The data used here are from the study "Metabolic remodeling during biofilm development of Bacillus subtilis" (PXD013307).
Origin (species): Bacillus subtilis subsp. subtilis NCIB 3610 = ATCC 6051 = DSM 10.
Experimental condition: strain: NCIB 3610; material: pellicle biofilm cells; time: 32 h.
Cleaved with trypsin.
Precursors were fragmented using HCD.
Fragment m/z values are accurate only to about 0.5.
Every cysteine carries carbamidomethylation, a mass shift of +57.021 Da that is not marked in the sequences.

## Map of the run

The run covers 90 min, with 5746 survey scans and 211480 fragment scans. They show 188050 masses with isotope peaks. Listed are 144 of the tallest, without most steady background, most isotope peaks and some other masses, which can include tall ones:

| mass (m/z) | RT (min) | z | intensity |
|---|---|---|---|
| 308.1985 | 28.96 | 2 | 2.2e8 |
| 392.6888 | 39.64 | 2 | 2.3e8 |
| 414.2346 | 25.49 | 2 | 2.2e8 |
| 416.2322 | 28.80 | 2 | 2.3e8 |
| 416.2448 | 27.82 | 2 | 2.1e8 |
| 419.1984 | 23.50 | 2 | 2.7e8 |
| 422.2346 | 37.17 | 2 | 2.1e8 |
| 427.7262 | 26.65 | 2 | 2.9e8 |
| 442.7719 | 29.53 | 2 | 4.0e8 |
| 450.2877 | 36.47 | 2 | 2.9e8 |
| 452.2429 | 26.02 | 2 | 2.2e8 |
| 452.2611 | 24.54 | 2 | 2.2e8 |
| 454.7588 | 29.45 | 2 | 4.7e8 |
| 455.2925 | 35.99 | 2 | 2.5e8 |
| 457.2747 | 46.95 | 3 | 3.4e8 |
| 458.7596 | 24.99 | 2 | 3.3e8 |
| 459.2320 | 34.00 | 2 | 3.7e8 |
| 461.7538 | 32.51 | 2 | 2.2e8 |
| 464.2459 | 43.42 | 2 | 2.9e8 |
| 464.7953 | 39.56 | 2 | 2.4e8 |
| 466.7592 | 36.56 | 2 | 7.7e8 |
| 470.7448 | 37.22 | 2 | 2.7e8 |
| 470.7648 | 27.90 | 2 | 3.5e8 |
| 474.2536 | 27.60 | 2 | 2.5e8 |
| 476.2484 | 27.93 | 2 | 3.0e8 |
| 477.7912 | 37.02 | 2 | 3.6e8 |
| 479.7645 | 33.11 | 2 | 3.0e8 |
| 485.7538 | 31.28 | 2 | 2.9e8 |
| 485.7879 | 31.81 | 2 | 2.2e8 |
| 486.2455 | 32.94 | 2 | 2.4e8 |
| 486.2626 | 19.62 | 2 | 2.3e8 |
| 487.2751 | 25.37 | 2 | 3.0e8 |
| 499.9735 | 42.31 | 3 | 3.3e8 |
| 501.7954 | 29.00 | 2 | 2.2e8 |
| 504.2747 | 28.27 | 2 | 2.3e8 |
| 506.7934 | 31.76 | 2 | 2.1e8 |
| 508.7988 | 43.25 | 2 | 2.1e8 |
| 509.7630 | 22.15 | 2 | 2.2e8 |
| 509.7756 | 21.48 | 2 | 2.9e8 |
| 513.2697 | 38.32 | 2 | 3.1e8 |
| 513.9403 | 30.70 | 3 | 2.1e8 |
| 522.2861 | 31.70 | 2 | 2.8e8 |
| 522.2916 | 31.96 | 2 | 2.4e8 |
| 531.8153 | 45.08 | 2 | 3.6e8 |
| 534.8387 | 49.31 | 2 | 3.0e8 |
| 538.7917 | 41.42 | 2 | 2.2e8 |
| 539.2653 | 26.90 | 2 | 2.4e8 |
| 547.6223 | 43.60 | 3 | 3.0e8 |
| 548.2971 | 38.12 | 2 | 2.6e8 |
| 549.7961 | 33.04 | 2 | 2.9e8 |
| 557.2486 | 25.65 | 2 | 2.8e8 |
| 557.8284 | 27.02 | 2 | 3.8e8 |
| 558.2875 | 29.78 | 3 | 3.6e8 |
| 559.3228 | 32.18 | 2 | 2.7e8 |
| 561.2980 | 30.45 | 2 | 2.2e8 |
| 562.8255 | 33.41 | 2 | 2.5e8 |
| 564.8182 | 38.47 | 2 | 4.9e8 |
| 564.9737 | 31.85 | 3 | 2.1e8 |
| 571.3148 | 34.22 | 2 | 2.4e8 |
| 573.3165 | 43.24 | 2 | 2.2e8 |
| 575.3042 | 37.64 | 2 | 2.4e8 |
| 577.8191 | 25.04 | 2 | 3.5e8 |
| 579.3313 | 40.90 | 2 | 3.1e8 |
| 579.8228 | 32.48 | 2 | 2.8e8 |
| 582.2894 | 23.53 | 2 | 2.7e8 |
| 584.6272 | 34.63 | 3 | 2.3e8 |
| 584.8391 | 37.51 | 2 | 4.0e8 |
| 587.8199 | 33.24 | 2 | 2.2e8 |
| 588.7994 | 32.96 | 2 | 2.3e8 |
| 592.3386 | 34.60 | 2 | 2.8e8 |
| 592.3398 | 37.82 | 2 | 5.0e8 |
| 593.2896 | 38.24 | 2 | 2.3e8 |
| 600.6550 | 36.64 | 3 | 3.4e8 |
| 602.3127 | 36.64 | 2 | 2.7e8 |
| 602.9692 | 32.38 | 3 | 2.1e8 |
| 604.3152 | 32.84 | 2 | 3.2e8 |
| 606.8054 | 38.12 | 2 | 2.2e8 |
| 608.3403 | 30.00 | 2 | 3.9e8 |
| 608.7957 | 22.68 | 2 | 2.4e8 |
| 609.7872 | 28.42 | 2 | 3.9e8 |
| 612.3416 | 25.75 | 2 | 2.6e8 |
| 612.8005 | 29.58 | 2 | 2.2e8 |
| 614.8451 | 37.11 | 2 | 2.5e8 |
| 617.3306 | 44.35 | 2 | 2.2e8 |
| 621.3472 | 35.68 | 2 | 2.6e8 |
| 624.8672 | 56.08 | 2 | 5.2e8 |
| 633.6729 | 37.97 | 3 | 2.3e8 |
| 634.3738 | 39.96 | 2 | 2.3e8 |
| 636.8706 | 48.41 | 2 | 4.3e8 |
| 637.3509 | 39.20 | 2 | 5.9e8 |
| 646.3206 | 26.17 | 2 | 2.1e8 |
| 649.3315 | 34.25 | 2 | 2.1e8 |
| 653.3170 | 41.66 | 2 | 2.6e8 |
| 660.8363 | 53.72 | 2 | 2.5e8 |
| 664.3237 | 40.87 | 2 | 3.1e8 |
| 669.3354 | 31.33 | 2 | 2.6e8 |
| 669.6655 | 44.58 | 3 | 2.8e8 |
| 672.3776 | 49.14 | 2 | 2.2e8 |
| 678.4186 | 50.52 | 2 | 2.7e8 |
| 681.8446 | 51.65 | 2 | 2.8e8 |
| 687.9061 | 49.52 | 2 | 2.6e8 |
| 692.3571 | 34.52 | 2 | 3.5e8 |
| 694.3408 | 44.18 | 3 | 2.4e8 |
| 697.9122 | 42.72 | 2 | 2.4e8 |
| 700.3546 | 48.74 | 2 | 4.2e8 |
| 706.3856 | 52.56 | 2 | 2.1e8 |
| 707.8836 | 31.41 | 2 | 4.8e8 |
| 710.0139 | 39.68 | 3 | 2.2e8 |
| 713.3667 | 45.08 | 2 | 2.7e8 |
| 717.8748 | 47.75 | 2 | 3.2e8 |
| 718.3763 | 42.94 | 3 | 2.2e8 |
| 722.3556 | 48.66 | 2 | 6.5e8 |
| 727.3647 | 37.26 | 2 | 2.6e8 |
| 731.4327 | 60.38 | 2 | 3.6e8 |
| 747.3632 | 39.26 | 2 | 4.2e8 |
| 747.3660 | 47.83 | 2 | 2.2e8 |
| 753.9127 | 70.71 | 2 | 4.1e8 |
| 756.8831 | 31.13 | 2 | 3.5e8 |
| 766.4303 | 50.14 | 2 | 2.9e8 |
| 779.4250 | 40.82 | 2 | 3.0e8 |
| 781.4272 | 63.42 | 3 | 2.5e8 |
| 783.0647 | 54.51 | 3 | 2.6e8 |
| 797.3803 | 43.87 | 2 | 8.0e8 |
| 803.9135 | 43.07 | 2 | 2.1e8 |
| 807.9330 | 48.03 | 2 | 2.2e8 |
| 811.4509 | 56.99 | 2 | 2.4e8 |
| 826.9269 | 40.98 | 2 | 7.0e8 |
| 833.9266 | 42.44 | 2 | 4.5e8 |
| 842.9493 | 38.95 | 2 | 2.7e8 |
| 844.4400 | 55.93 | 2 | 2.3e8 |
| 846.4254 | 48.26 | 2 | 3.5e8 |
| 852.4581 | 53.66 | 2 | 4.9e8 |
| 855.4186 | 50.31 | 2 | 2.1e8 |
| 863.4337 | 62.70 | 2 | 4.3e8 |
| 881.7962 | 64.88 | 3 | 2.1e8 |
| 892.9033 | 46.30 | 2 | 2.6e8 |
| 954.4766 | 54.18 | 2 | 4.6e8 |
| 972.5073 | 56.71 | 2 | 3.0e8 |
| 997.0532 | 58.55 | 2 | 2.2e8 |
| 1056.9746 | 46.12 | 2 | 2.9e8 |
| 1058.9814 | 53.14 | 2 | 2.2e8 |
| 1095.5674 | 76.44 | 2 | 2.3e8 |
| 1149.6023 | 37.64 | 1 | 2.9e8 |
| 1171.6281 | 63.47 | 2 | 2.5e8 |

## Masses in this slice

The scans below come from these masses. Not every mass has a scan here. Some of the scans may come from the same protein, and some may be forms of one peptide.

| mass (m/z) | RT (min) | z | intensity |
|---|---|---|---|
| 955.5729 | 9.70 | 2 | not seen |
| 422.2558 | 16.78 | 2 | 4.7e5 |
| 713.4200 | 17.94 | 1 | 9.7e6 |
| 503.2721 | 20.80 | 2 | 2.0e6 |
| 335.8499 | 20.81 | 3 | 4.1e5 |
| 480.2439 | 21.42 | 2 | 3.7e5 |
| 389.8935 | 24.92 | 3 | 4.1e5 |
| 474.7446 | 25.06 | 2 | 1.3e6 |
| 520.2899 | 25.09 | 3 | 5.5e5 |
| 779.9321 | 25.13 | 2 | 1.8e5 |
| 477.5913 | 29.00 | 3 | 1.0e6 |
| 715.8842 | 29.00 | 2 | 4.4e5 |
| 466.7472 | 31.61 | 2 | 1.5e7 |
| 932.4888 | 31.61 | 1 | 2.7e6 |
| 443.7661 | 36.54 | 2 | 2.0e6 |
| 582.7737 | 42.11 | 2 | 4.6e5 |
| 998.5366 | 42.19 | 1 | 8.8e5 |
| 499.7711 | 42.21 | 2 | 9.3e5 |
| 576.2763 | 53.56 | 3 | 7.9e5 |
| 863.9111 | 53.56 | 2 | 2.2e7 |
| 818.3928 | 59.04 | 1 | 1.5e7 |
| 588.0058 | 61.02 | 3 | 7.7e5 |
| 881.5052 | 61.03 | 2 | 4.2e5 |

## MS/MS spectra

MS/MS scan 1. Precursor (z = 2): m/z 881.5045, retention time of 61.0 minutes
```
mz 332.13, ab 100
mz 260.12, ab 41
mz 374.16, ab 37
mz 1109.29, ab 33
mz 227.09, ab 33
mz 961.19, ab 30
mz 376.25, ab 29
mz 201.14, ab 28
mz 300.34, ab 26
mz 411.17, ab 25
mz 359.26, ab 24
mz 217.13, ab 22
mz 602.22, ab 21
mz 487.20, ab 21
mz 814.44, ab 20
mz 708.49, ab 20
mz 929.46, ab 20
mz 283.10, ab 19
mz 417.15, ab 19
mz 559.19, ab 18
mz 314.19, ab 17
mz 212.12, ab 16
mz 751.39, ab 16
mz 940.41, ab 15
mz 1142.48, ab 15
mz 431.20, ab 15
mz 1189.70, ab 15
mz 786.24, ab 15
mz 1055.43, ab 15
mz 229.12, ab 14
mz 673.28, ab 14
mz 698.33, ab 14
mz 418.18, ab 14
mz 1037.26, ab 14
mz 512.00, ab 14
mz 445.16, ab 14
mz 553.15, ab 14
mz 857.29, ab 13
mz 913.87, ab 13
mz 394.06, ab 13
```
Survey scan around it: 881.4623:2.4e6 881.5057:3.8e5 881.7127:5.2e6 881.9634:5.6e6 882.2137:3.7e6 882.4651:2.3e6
Suggested sequence: LFDITGLKDIIDISAK
Confidence in the match: 90%
Ions assigned: 376.25 [b3]; 201.14 [y2-NH3]; 751.39 [y14++]

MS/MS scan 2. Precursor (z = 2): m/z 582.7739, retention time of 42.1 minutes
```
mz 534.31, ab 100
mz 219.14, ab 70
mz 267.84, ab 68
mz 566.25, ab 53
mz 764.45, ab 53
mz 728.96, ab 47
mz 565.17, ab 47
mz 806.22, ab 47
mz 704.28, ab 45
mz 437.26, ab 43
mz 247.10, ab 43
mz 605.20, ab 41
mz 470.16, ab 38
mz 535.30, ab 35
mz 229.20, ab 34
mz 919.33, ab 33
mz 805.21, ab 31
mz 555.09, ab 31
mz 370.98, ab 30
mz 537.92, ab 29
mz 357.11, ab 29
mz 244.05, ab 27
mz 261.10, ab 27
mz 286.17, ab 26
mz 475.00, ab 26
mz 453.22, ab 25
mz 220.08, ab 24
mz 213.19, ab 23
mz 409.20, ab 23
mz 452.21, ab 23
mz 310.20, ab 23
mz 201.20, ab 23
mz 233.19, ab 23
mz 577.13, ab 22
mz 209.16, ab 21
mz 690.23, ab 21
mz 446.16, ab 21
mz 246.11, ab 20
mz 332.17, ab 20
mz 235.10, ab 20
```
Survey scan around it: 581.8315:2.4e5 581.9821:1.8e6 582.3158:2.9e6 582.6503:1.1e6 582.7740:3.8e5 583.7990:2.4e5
Suggested sequence: DMLDIMNQGK
Confidence in the match: 99%
Ions assigned: 219.14 [a2]; 247.10 [b2]; 805.21 [y7]; 475.00 [b4]; 577.13 [y5]; 690.23 [y6]; 446.16 [y4]; 332.17 [y3 or a3]

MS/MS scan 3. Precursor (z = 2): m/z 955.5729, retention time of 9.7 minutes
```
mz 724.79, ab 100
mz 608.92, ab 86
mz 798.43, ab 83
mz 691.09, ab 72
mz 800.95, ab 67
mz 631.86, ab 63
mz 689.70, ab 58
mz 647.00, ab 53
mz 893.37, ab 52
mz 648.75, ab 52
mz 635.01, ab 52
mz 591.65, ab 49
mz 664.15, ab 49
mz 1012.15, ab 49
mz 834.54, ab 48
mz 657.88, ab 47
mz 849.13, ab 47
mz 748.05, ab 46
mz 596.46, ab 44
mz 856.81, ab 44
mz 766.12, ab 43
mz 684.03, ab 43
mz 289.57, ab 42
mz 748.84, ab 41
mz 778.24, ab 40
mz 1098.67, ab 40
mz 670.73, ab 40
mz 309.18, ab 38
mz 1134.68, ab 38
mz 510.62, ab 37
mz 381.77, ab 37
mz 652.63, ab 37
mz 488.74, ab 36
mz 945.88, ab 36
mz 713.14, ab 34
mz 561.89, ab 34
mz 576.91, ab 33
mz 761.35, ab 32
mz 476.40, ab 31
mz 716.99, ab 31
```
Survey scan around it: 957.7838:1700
Suggested sequence: not identified

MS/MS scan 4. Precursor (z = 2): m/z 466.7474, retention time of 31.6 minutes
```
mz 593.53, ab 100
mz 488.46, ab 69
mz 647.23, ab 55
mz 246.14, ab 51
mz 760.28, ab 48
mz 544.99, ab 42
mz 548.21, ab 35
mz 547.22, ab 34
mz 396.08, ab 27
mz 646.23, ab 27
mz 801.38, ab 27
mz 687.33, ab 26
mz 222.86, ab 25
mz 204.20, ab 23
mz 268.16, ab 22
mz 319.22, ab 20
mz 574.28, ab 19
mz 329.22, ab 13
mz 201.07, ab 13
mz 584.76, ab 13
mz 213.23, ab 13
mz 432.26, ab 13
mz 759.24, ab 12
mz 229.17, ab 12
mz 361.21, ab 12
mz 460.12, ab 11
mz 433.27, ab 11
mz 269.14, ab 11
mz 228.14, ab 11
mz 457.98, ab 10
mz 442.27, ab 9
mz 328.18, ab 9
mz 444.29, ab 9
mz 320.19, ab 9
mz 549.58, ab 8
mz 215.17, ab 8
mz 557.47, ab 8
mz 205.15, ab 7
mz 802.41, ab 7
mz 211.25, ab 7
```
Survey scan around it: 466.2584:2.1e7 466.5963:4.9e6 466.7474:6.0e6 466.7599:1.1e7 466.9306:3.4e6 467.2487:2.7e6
Suggested sequence: MNINVDVK
Confidence in the match: 99%
Ions assigned: 246.14 [y2]; 801.38 [y7]; 687.33 [y6]; 574.28 [y5]; 229.17 [y2-NH3 or b2-NH3]; 361.21 [y3]; 460.12 [y4]; 228.14 [y2-H2O or b2-H2O]; 457.98 [p-H2O++]; 442.27 [y4-H2O]; 802.41 [y7 isotope]

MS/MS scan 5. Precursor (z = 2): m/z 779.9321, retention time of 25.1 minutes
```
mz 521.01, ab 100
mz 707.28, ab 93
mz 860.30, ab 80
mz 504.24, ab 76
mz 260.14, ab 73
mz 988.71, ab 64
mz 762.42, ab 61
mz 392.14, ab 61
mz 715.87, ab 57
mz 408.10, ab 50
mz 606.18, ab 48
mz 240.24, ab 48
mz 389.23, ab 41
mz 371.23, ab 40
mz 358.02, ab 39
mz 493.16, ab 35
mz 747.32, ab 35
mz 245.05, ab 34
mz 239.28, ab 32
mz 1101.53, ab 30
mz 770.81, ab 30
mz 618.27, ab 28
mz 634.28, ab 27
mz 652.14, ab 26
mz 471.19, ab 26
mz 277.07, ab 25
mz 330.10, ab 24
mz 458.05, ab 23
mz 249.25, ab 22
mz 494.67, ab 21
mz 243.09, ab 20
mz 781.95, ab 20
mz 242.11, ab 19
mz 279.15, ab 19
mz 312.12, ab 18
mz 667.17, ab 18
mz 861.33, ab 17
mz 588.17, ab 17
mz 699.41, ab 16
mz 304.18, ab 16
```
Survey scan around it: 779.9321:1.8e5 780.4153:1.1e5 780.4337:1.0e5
Suggested sequence: KQGGSLKLENLSER
Confidence in the match: 99%
Ions assigned: 860.30 [y7]; 504.24 [y4]; 988.71 [y8]; 715.87 [y13++]; 371.23 [b4]; 747.32 [y6]; 1101.53 [y9]; 770.81 [p-H2O++]; 618.27 [y5]; 652.14 [y12++]; 471.19 [b9++]; 458.05 [b5]; 494.67 [y8++]; 861.33 [y7 isotope]; 699.41 [b7]; 304.18 [y2]

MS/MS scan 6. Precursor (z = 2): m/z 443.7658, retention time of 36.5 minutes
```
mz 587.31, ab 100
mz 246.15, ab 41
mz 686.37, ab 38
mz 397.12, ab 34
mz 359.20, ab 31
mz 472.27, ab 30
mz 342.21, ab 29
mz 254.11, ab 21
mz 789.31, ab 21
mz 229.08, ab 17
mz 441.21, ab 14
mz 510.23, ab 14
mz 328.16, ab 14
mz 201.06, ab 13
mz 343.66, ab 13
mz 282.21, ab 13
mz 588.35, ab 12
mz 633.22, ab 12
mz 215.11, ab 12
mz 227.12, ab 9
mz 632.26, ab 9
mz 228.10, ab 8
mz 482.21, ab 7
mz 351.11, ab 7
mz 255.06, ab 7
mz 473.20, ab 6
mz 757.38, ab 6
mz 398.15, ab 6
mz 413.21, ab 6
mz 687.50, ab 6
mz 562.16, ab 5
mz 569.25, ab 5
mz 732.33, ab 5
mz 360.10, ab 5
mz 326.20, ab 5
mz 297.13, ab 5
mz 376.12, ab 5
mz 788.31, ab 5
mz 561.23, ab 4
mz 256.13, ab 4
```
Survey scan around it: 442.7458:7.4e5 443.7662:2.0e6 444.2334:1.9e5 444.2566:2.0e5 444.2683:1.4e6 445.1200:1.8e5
Suggested sequence: EAVDLLVK
Confidence in the match: 99%
Ions assigned: 587.31 [y5]; 246.15 [y2]; 686.37 [y6]; 397.12 [b4-H2O]; 359.20 [y3]; 472.27 [y4]; 342.21 [y3-NH3]; 229.08 [y2-NH3]; 510.23 [b5-H2O]; 201.06 [b2]; 343.66 [y6++]; 282.21 [b3-H2O]; 588.35 [y5 isotope]; 473.20 [y4 isotope]; 757.38 [y7]; 398.15 [b4-H2O isotope]; 687.50 [y6 isotope]; 569.25 [y5-H2O]; 360.10 [y3 isotope]

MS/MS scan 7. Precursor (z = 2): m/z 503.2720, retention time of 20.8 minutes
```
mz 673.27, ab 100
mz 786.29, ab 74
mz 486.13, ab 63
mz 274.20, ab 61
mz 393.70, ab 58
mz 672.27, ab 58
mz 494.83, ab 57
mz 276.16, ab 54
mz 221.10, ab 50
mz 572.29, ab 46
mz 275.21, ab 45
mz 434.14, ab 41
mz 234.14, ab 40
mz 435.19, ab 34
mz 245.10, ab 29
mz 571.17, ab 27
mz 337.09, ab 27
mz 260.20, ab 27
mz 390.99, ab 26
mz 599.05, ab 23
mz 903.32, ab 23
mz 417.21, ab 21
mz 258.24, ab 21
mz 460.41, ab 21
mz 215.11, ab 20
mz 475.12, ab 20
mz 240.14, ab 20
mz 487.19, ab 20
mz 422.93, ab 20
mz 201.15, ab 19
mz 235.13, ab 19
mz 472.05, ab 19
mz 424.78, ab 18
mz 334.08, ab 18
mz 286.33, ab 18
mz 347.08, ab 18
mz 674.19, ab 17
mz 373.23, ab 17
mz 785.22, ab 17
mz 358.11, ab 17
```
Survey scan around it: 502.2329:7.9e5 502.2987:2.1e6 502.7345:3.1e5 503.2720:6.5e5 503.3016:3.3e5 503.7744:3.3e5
Suggested sequence: GYITHSLSK
Confidence in the match: 99%
Ions assigned: 393.70 [y7++]; 672.27 [y6]; 221.10 [b2]; 572.29 [b5]; 434.14 [y4]; 234.14 [y2]; 571.17 [y5]; 417.21 [b4-H2O or y4-NH3]; 334.08 [b3]; 286.33 [y5++]; 347.08 [y3]

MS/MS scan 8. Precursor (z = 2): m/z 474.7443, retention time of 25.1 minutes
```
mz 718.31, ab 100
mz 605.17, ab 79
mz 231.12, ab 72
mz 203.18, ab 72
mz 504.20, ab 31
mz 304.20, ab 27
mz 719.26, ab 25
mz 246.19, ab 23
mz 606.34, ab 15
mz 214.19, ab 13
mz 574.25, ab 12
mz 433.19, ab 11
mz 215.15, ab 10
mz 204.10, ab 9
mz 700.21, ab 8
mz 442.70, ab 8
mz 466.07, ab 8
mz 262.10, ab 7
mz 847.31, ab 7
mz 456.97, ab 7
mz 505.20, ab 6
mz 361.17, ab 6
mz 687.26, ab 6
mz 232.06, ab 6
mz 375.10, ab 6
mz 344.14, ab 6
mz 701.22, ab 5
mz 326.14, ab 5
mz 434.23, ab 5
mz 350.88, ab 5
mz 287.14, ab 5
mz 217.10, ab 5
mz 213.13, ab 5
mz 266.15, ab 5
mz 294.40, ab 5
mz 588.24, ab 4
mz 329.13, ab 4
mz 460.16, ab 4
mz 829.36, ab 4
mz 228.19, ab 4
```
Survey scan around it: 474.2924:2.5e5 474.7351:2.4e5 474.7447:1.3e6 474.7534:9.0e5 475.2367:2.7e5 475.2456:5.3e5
Compared with scan 4, the neutral mass is about 15.99 Da heavier. The peaks in common include scan 4's y2, y3, y4 and y5.
Suggested sequence: M[Oxidation]NINVDVK
Confidence in the match: 99%
Ions assigned: 231.12 [y4++]; 246.19 [y2]; 574.25 [y5]; 262.10 [b2]; 361.17 [y3]; 375.10 [b3]; 588.24 [b5]; 460.16 [y4]; 228.19 [y2-H2O]

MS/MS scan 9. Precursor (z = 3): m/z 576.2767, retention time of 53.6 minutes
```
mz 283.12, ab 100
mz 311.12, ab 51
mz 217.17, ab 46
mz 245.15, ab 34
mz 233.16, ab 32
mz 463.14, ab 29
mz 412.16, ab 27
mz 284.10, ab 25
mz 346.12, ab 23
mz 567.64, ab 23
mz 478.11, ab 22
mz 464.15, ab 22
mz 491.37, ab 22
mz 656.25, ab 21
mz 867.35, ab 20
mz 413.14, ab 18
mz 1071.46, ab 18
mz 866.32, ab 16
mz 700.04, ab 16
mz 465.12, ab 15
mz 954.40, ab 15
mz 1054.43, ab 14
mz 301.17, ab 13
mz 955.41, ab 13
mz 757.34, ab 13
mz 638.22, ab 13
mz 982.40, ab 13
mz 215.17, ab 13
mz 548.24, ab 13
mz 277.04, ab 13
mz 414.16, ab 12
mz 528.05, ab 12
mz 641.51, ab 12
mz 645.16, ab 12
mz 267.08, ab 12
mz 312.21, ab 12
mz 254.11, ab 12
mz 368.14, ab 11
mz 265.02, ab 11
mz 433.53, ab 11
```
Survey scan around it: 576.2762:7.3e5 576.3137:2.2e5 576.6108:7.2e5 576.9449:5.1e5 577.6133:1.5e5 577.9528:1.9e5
Suggested sequence: FYTPFPTVEHFQDV
Confidence in the match: 90%
Ions assigned: 283.12 [a2]; 311.12 [b2]; 233.16 [y2]; 412.16 [b3]; 656.25 [b5]; 1071.46 [y9]; 757.34 [y6-NH3]; 638.22 [b5-H2O]; 215.17 [y2-H2O]; 645.16 [y5]

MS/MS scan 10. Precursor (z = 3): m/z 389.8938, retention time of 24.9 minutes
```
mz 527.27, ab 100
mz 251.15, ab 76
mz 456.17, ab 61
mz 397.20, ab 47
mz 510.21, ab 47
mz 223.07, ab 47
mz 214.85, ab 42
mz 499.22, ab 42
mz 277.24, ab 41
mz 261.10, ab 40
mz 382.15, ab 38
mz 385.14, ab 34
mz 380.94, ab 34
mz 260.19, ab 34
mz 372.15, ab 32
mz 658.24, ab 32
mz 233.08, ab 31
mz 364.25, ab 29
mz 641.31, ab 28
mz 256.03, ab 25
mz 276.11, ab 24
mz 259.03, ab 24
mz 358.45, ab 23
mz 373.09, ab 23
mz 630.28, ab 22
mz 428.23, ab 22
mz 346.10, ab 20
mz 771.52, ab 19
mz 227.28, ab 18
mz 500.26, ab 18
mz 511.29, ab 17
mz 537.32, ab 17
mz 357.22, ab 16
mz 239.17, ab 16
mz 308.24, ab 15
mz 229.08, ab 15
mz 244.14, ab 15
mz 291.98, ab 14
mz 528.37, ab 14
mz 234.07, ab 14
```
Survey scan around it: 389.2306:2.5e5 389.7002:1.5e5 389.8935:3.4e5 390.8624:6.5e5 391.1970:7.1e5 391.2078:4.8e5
Suggested sequence: VREAAMLHIK
Confidence in the match: 99%
Ions assigned: 527.27 [b5]; 456.17 [b4]; 397.20 [y3]; 510.21 [y4]; 385.14 [b3]; 260.19 [y2]; 658.24 [b6]; 641.31 [y5]; 256.03 [b2]; 428.23 [a4]; 239.17 [b2-NH3]; 229.08 [b4++]; 528.37 [b5 isotope]

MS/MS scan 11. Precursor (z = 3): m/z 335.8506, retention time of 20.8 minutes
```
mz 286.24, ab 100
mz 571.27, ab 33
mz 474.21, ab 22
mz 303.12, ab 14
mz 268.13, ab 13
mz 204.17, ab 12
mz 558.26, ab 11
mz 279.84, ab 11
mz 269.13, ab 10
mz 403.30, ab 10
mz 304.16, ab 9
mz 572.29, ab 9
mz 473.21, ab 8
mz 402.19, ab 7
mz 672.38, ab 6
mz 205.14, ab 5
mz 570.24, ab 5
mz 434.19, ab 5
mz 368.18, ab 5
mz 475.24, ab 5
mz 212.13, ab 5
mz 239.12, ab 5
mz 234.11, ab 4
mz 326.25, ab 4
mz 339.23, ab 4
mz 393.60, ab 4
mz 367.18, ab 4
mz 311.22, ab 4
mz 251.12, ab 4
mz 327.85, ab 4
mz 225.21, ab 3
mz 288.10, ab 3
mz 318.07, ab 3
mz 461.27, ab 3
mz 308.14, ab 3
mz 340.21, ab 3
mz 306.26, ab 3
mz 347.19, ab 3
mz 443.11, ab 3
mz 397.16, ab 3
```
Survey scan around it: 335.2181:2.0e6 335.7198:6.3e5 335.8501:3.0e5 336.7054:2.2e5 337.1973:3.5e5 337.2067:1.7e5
The same neutral mass as scan 7, in a different charge state and at about the same time. The peaks in common include scan 7's y2, y3, y4, y5, y5++ and y6.
Suggested sequence: GYITHSLSK
Confidence in the match: 99%
Ions assigned: 286.24 [y5++]; 571.27 [y5]; 672.38 [y6]; 434.19 [y4]; 234.11 [y2]; 347.19 [y3]

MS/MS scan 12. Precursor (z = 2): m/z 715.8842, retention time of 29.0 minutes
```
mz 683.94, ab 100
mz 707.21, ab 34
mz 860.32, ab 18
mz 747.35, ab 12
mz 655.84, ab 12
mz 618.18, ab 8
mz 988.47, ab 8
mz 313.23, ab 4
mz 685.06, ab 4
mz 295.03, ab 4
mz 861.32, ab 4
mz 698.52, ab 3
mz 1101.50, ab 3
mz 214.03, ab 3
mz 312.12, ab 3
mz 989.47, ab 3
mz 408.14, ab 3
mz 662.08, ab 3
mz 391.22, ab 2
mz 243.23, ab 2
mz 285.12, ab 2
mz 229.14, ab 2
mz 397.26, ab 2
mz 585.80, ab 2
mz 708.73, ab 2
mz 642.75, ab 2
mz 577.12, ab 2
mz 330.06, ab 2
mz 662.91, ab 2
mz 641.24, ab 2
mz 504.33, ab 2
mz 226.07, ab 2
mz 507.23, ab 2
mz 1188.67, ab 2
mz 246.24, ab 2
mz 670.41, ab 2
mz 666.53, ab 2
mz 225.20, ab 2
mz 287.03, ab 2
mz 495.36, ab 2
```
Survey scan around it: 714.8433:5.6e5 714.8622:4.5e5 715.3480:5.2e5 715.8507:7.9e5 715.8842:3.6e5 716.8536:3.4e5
Compared with scan 5, this peptide measures about 128.10 Da lighter. Recurring here: that scan's y4, y5, y6, y7, y8 and y9. Shifted by that mass: scan 5's b4 to 243.23 (b3 here), b5 to 330.06 (b4 here).
Suggested sequence: QGGSLKLENLSER
Confidence in the match: 99%
Ions assigned: 683.94 [b7]; 707.21 [p-H2O++]; 860.32 [y7]; 747.35 [y6]; 618.18 [y5]; 988.47 [y8]; 685.06 [b7 isotope]; 861.32 [y7 isotope]; 1101.50 [y9]; 312.12 [b4-H2O]; 989.47 [y8 isotope]; 391.22 [y3]; 243.23 [b3]; 330.06 [b4]; 504.33 [y4]; 226.07 [b3-NH3]

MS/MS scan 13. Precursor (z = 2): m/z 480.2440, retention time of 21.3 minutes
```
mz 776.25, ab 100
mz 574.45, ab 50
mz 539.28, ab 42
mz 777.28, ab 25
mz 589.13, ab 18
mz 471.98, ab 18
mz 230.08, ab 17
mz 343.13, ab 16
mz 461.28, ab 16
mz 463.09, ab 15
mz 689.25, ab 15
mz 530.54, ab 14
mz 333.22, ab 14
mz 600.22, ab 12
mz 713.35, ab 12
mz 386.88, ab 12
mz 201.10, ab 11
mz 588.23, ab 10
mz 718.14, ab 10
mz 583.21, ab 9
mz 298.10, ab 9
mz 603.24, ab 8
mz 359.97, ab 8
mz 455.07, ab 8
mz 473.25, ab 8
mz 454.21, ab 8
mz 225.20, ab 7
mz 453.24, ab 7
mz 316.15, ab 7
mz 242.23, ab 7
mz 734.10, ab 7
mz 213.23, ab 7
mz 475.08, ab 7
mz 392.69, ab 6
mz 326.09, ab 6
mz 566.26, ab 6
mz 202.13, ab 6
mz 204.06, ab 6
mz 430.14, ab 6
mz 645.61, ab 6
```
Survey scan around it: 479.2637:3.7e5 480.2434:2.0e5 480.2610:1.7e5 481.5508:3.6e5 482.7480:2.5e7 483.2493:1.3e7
Suggested sequence: DENGNAIVK
Confidence in the match: 60%
Ions assigned: 583.21 [b6-H2O]

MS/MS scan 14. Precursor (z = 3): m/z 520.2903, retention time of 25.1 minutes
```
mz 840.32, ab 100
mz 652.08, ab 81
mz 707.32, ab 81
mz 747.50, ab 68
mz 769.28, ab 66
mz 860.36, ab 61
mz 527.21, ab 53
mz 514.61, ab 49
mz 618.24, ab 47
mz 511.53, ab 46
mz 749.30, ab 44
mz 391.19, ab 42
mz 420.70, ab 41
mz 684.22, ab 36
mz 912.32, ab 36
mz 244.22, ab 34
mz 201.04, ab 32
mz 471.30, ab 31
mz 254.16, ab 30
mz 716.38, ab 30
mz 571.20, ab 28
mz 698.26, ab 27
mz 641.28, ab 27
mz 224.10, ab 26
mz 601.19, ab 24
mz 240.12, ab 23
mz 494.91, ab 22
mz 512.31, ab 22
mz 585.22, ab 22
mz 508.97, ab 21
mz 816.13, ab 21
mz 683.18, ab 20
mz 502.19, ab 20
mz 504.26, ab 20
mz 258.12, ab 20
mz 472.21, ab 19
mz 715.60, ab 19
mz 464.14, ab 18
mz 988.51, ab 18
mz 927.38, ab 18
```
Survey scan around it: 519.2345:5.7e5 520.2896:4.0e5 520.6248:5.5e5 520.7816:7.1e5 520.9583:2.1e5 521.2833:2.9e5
The same neutral mass as scan 5, in a different charge state and at about the same time. Recurring here: scan 5's b9++, y4, y5, y7, y8, y8++ and y12++.
Suggested sequence: KQGGSLKLENLSER
Confidence in the match: 99%
Ions assigned: 652.08 [y12++]; 860.36 [y7]; 514.61 [p-H2O+++]; 618.24 [y5]; 391.19 [y3]; 471.30 [b9++]; 716.38 [y13++]; 571.20 [b6]; 601.19 [y5-NH3]; 240.12 [b2-NH3]; 494.91 [y8++]; 585.22 [b11++]; 504.26 [y4]; 988.51 [y8]

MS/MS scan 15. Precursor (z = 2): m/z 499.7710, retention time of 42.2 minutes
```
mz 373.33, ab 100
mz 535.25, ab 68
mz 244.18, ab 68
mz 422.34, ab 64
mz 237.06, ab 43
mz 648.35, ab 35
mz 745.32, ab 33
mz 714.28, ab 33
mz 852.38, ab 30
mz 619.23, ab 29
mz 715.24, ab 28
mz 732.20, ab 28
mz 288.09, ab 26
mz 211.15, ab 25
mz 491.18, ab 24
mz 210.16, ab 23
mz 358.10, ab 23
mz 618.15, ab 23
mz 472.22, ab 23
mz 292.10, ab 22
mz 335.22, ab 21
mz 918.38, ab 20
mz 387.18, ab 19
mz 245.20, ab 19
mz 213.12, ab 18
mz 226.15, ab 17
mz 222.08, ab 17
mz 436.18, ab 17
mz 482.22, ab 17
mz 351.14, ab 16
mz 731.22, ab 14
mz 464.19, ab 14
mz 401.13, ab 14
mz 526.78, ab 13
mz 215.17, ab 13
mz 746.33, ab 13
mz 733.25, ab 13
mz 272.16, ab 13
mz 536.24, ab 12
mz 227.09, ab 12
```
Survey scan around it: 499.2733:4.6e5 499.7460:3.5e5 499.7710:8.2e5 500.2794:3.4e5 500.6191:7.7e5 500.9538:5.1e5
Suggested sequence: [Gln->pyro-Glu]-QAAPIISGMK
Confidence in the match: 99%
Ions assigned: 373.33 [y7++]; 535.25 [y5]; 422.34 [y4]; 237.06 [b3-NH3]; 648.35 [y6]; 745.32 [y7]; 852.38 [b9]; 335.22 [y3]; 226.15 [a3]; 436.18 [a5]; 351.14 [b4]; 464.19 [b5]; 746.33 [y7 isotope]; 536.24 [y5 isotope]

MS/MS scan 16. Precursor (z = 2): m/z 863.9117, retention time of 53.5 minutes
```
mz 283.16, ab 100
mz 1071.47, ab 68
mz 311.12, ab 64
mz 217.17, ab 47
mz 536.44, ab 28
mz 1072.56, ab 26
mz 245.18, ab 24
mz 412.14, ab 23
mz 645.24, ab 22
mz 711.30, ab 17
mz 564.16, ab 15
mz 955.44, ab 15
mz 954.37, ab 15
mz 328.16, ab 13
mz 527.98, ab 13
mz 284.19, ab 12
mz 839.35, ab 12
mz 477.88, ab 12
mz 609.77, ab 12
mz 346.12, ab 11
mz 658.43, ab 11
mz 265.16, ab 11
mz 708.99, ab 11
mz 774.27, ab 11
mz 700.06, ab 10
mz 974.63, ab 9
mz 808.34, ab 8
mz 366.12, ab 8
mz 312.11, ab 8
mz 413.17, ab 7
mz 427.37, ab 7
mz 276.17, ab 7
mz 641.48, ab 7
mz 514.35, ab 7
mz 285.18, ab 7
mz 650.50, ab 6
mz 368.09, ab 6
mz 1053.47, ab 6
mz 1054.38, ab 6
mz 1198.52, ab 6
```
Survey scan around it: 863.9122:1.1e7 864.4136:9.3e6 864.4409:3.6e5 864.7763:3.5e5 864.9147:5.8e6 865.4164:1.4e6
The same neutral mass as scan 9, in a different charge state and at about the same time. Recurring here: that scan's b2, b3, y5 and y9.
Suggested sequence: FYTPFPTVEHFQDV
Confidence in the match: 99%
Ions assigned: 283.16 [a2]; 1071.47 [y9]; 311.12 [b2]; 536.44 [y9++]; 1072.56 [y9 isotope]; 412.14 [b3]; 645.24 [y5]; 609.77 [y10++]; 658.43 [y11++]; 708.99 [y12++]; 774.27 [y6]; 413.17 [b3 isotope]; 1053.47 [y9-H2O]

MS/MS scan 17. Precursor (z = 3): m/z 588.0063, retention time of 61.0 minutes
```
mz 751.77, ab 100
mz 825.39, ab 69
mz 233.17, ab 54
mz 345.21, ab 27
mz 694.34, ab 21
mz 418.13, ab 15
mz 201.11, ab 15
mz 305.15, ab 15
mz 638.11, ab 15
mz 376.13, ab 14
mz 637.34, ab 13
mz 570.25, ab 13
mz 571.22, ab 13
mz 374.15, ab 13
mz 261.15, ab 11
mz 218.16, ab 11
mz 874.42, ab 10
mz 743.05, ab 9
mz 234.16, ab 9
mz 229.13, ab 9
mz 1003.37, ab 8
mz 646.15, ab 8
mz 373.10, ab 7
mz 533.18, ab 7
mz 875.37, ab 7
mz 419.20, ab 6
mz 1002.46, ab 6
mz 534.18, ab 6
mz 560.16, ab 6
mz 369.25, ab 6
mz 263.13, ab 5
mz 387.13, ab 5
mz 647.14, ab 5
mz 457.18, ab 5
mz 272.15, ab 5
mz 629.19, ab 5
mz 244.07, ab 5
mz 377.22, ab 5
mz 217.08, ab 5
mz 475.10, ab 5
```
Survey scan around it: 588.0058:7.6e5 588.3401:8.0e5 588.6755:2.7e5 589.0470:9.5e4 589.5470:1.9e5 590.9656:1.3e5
Suggested sequence: LFDITGLKDIIDISAK
Confidence in the match: 99%
Ions assigned: 751.77 [y14++]; 825.39 [y15++]; 233.17 [a2]; 694.34 [y13++]; 418.13 [y4]; 201.11 [y2-NH3]; 305.15 [y3]; 376.13 [b3]; 637.34 [y12++]; 261.15 [b2]; 218.16 [y2]; 874.42 [y8]; 1003.37 [b9]; 646.15 [y6]; 533.18 [y5]; 875.37 [y8 isotope]; 1002.46 [y9]; 377.22 [b3 isotope]

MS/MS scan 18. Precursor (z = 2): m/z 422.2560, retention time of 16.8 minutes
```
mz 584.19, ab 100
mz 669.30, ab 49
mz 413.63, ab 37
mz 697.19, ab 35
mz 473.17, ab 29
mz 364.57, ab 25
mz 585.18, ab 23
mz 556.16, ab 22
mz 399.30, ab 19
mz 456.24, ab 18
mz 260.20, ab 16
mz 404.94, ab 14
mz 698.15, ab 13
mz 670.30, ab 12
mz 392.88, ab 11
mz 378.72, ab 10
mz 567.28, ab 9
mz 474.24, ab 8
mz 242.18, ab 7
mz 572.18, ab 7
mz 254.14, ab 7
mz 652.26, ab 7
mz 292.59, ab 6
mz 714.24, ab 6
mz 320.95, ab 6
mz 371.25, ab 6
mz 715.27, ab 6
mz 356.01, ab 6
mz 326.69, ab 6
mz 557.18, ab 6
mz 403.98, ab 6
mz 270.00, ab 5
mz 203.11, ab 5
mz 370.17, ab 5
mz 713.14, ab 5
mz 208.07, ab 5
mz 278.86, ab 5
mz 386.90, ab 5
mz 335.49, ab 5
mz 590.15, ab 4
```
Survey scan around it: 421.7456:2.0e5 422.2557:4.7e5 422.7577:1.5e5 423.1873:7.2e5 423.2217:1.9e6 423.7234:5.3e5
Suggested sequence: RIEGQIK
Confidence in the match: 98%
Ions assigned: 584.19 [b5]; 413.63 [p-H2O++]; 697.19 [b6]; 585.18 [b5 isotope]; 399.30 [b3]; 456.24 [b4]; 260.20 [y2]; 698.15 [b6 isotope]; 567.28 [b5-NH3]; 370.17 [y3-H2O]

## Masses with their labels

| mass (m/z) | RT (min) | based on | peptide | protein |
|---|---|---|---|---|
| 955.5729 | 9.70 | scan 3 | unlabelled | - |
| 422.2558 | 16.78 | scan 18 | RIEGQIK | Metal-sensitive transcriptional regulator (A0A063XAZ7) |
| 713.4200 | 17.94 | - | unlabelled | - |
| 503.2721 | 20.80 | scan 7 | GYITHSLSK | yczJ |
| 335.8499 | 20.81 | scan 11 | GYITHSLSK | yczJ |
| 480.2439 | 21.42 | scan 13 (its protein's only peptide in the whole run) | DENGNAIVK (uncertain) | RusA family crossover junction endodeoxyribonuclease (A0A8I1WCC4), if the peptide is right (rests on one peptide) |
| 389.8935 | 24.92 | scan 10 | VREAAMLHIK | yczJ |
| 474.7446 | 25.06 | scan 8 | M[Oxidation]NINVDVK | rsbV |
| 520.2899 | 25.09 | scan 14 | KQGGSLKLENLSER | rsbV |
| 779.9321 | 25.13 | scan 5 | KQGGSLKLENLSER | rsbV |
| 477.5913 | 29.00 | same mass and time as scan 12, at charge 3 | QGGSLKLENLSER | rsbV |
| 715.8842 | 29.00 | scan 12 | QGGSLKLENLSER | rsbV |
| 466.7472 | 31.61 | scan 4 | MNINVDVK | rsbV |
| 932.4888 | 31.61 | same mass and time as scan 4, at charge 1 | MNINVDVK | rsbV |
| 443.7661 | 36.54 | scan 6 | EAVDLLVK | Metal-sensitive transcriptional regulator (A0A063XAZ7) |
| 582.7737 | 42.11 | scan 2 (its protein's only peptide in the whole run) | DMLDIMNQGK | yhfM (rests on one peptide) |
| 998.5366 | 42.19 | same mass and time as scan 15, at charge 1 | [Gln->pyro-Glu]-QAAPIISGMK | yczJ |
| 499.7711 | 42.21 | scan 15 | [Gln->pyro-Glu]-QAAPIISGMK | yczJ |
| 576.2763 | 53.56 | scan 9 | FYTPFPTVEHFQDV | yczJ |
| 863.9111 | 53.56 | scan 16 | FYTPFPTVEHFQDV | yczJ |
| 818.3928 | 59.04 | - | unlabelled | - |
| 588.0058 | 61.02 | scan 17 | LFDITGLKDIIDISAK | rsbV |
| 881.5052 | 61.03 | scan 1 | LFDITGLKDIIDISAK | rsbV |

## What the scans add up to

- Scans 1, 4, 5, 8, 12, 14 and 17: 4 peptides of Anti-sigma-B factor antagonist (rsbV, P17903). These scans cover residues 1-8, 71-84 and 88-103 of its 109 residues.
- Scans 6 and 18: 2 peptides of Metal-sensitive transcriptional regulator (J5227_01560, A0A063XAZ7). These scans cover residues 13-19 and 77-84 of its 86 residues.
- Scans 7, 9, 10, 11, 15 and 16: 4 peptides of Uncharacterized protein YczJ (yczJ, O31484). These scans cover residues 2-11, 24-42 and 82-95 of its 95 residues.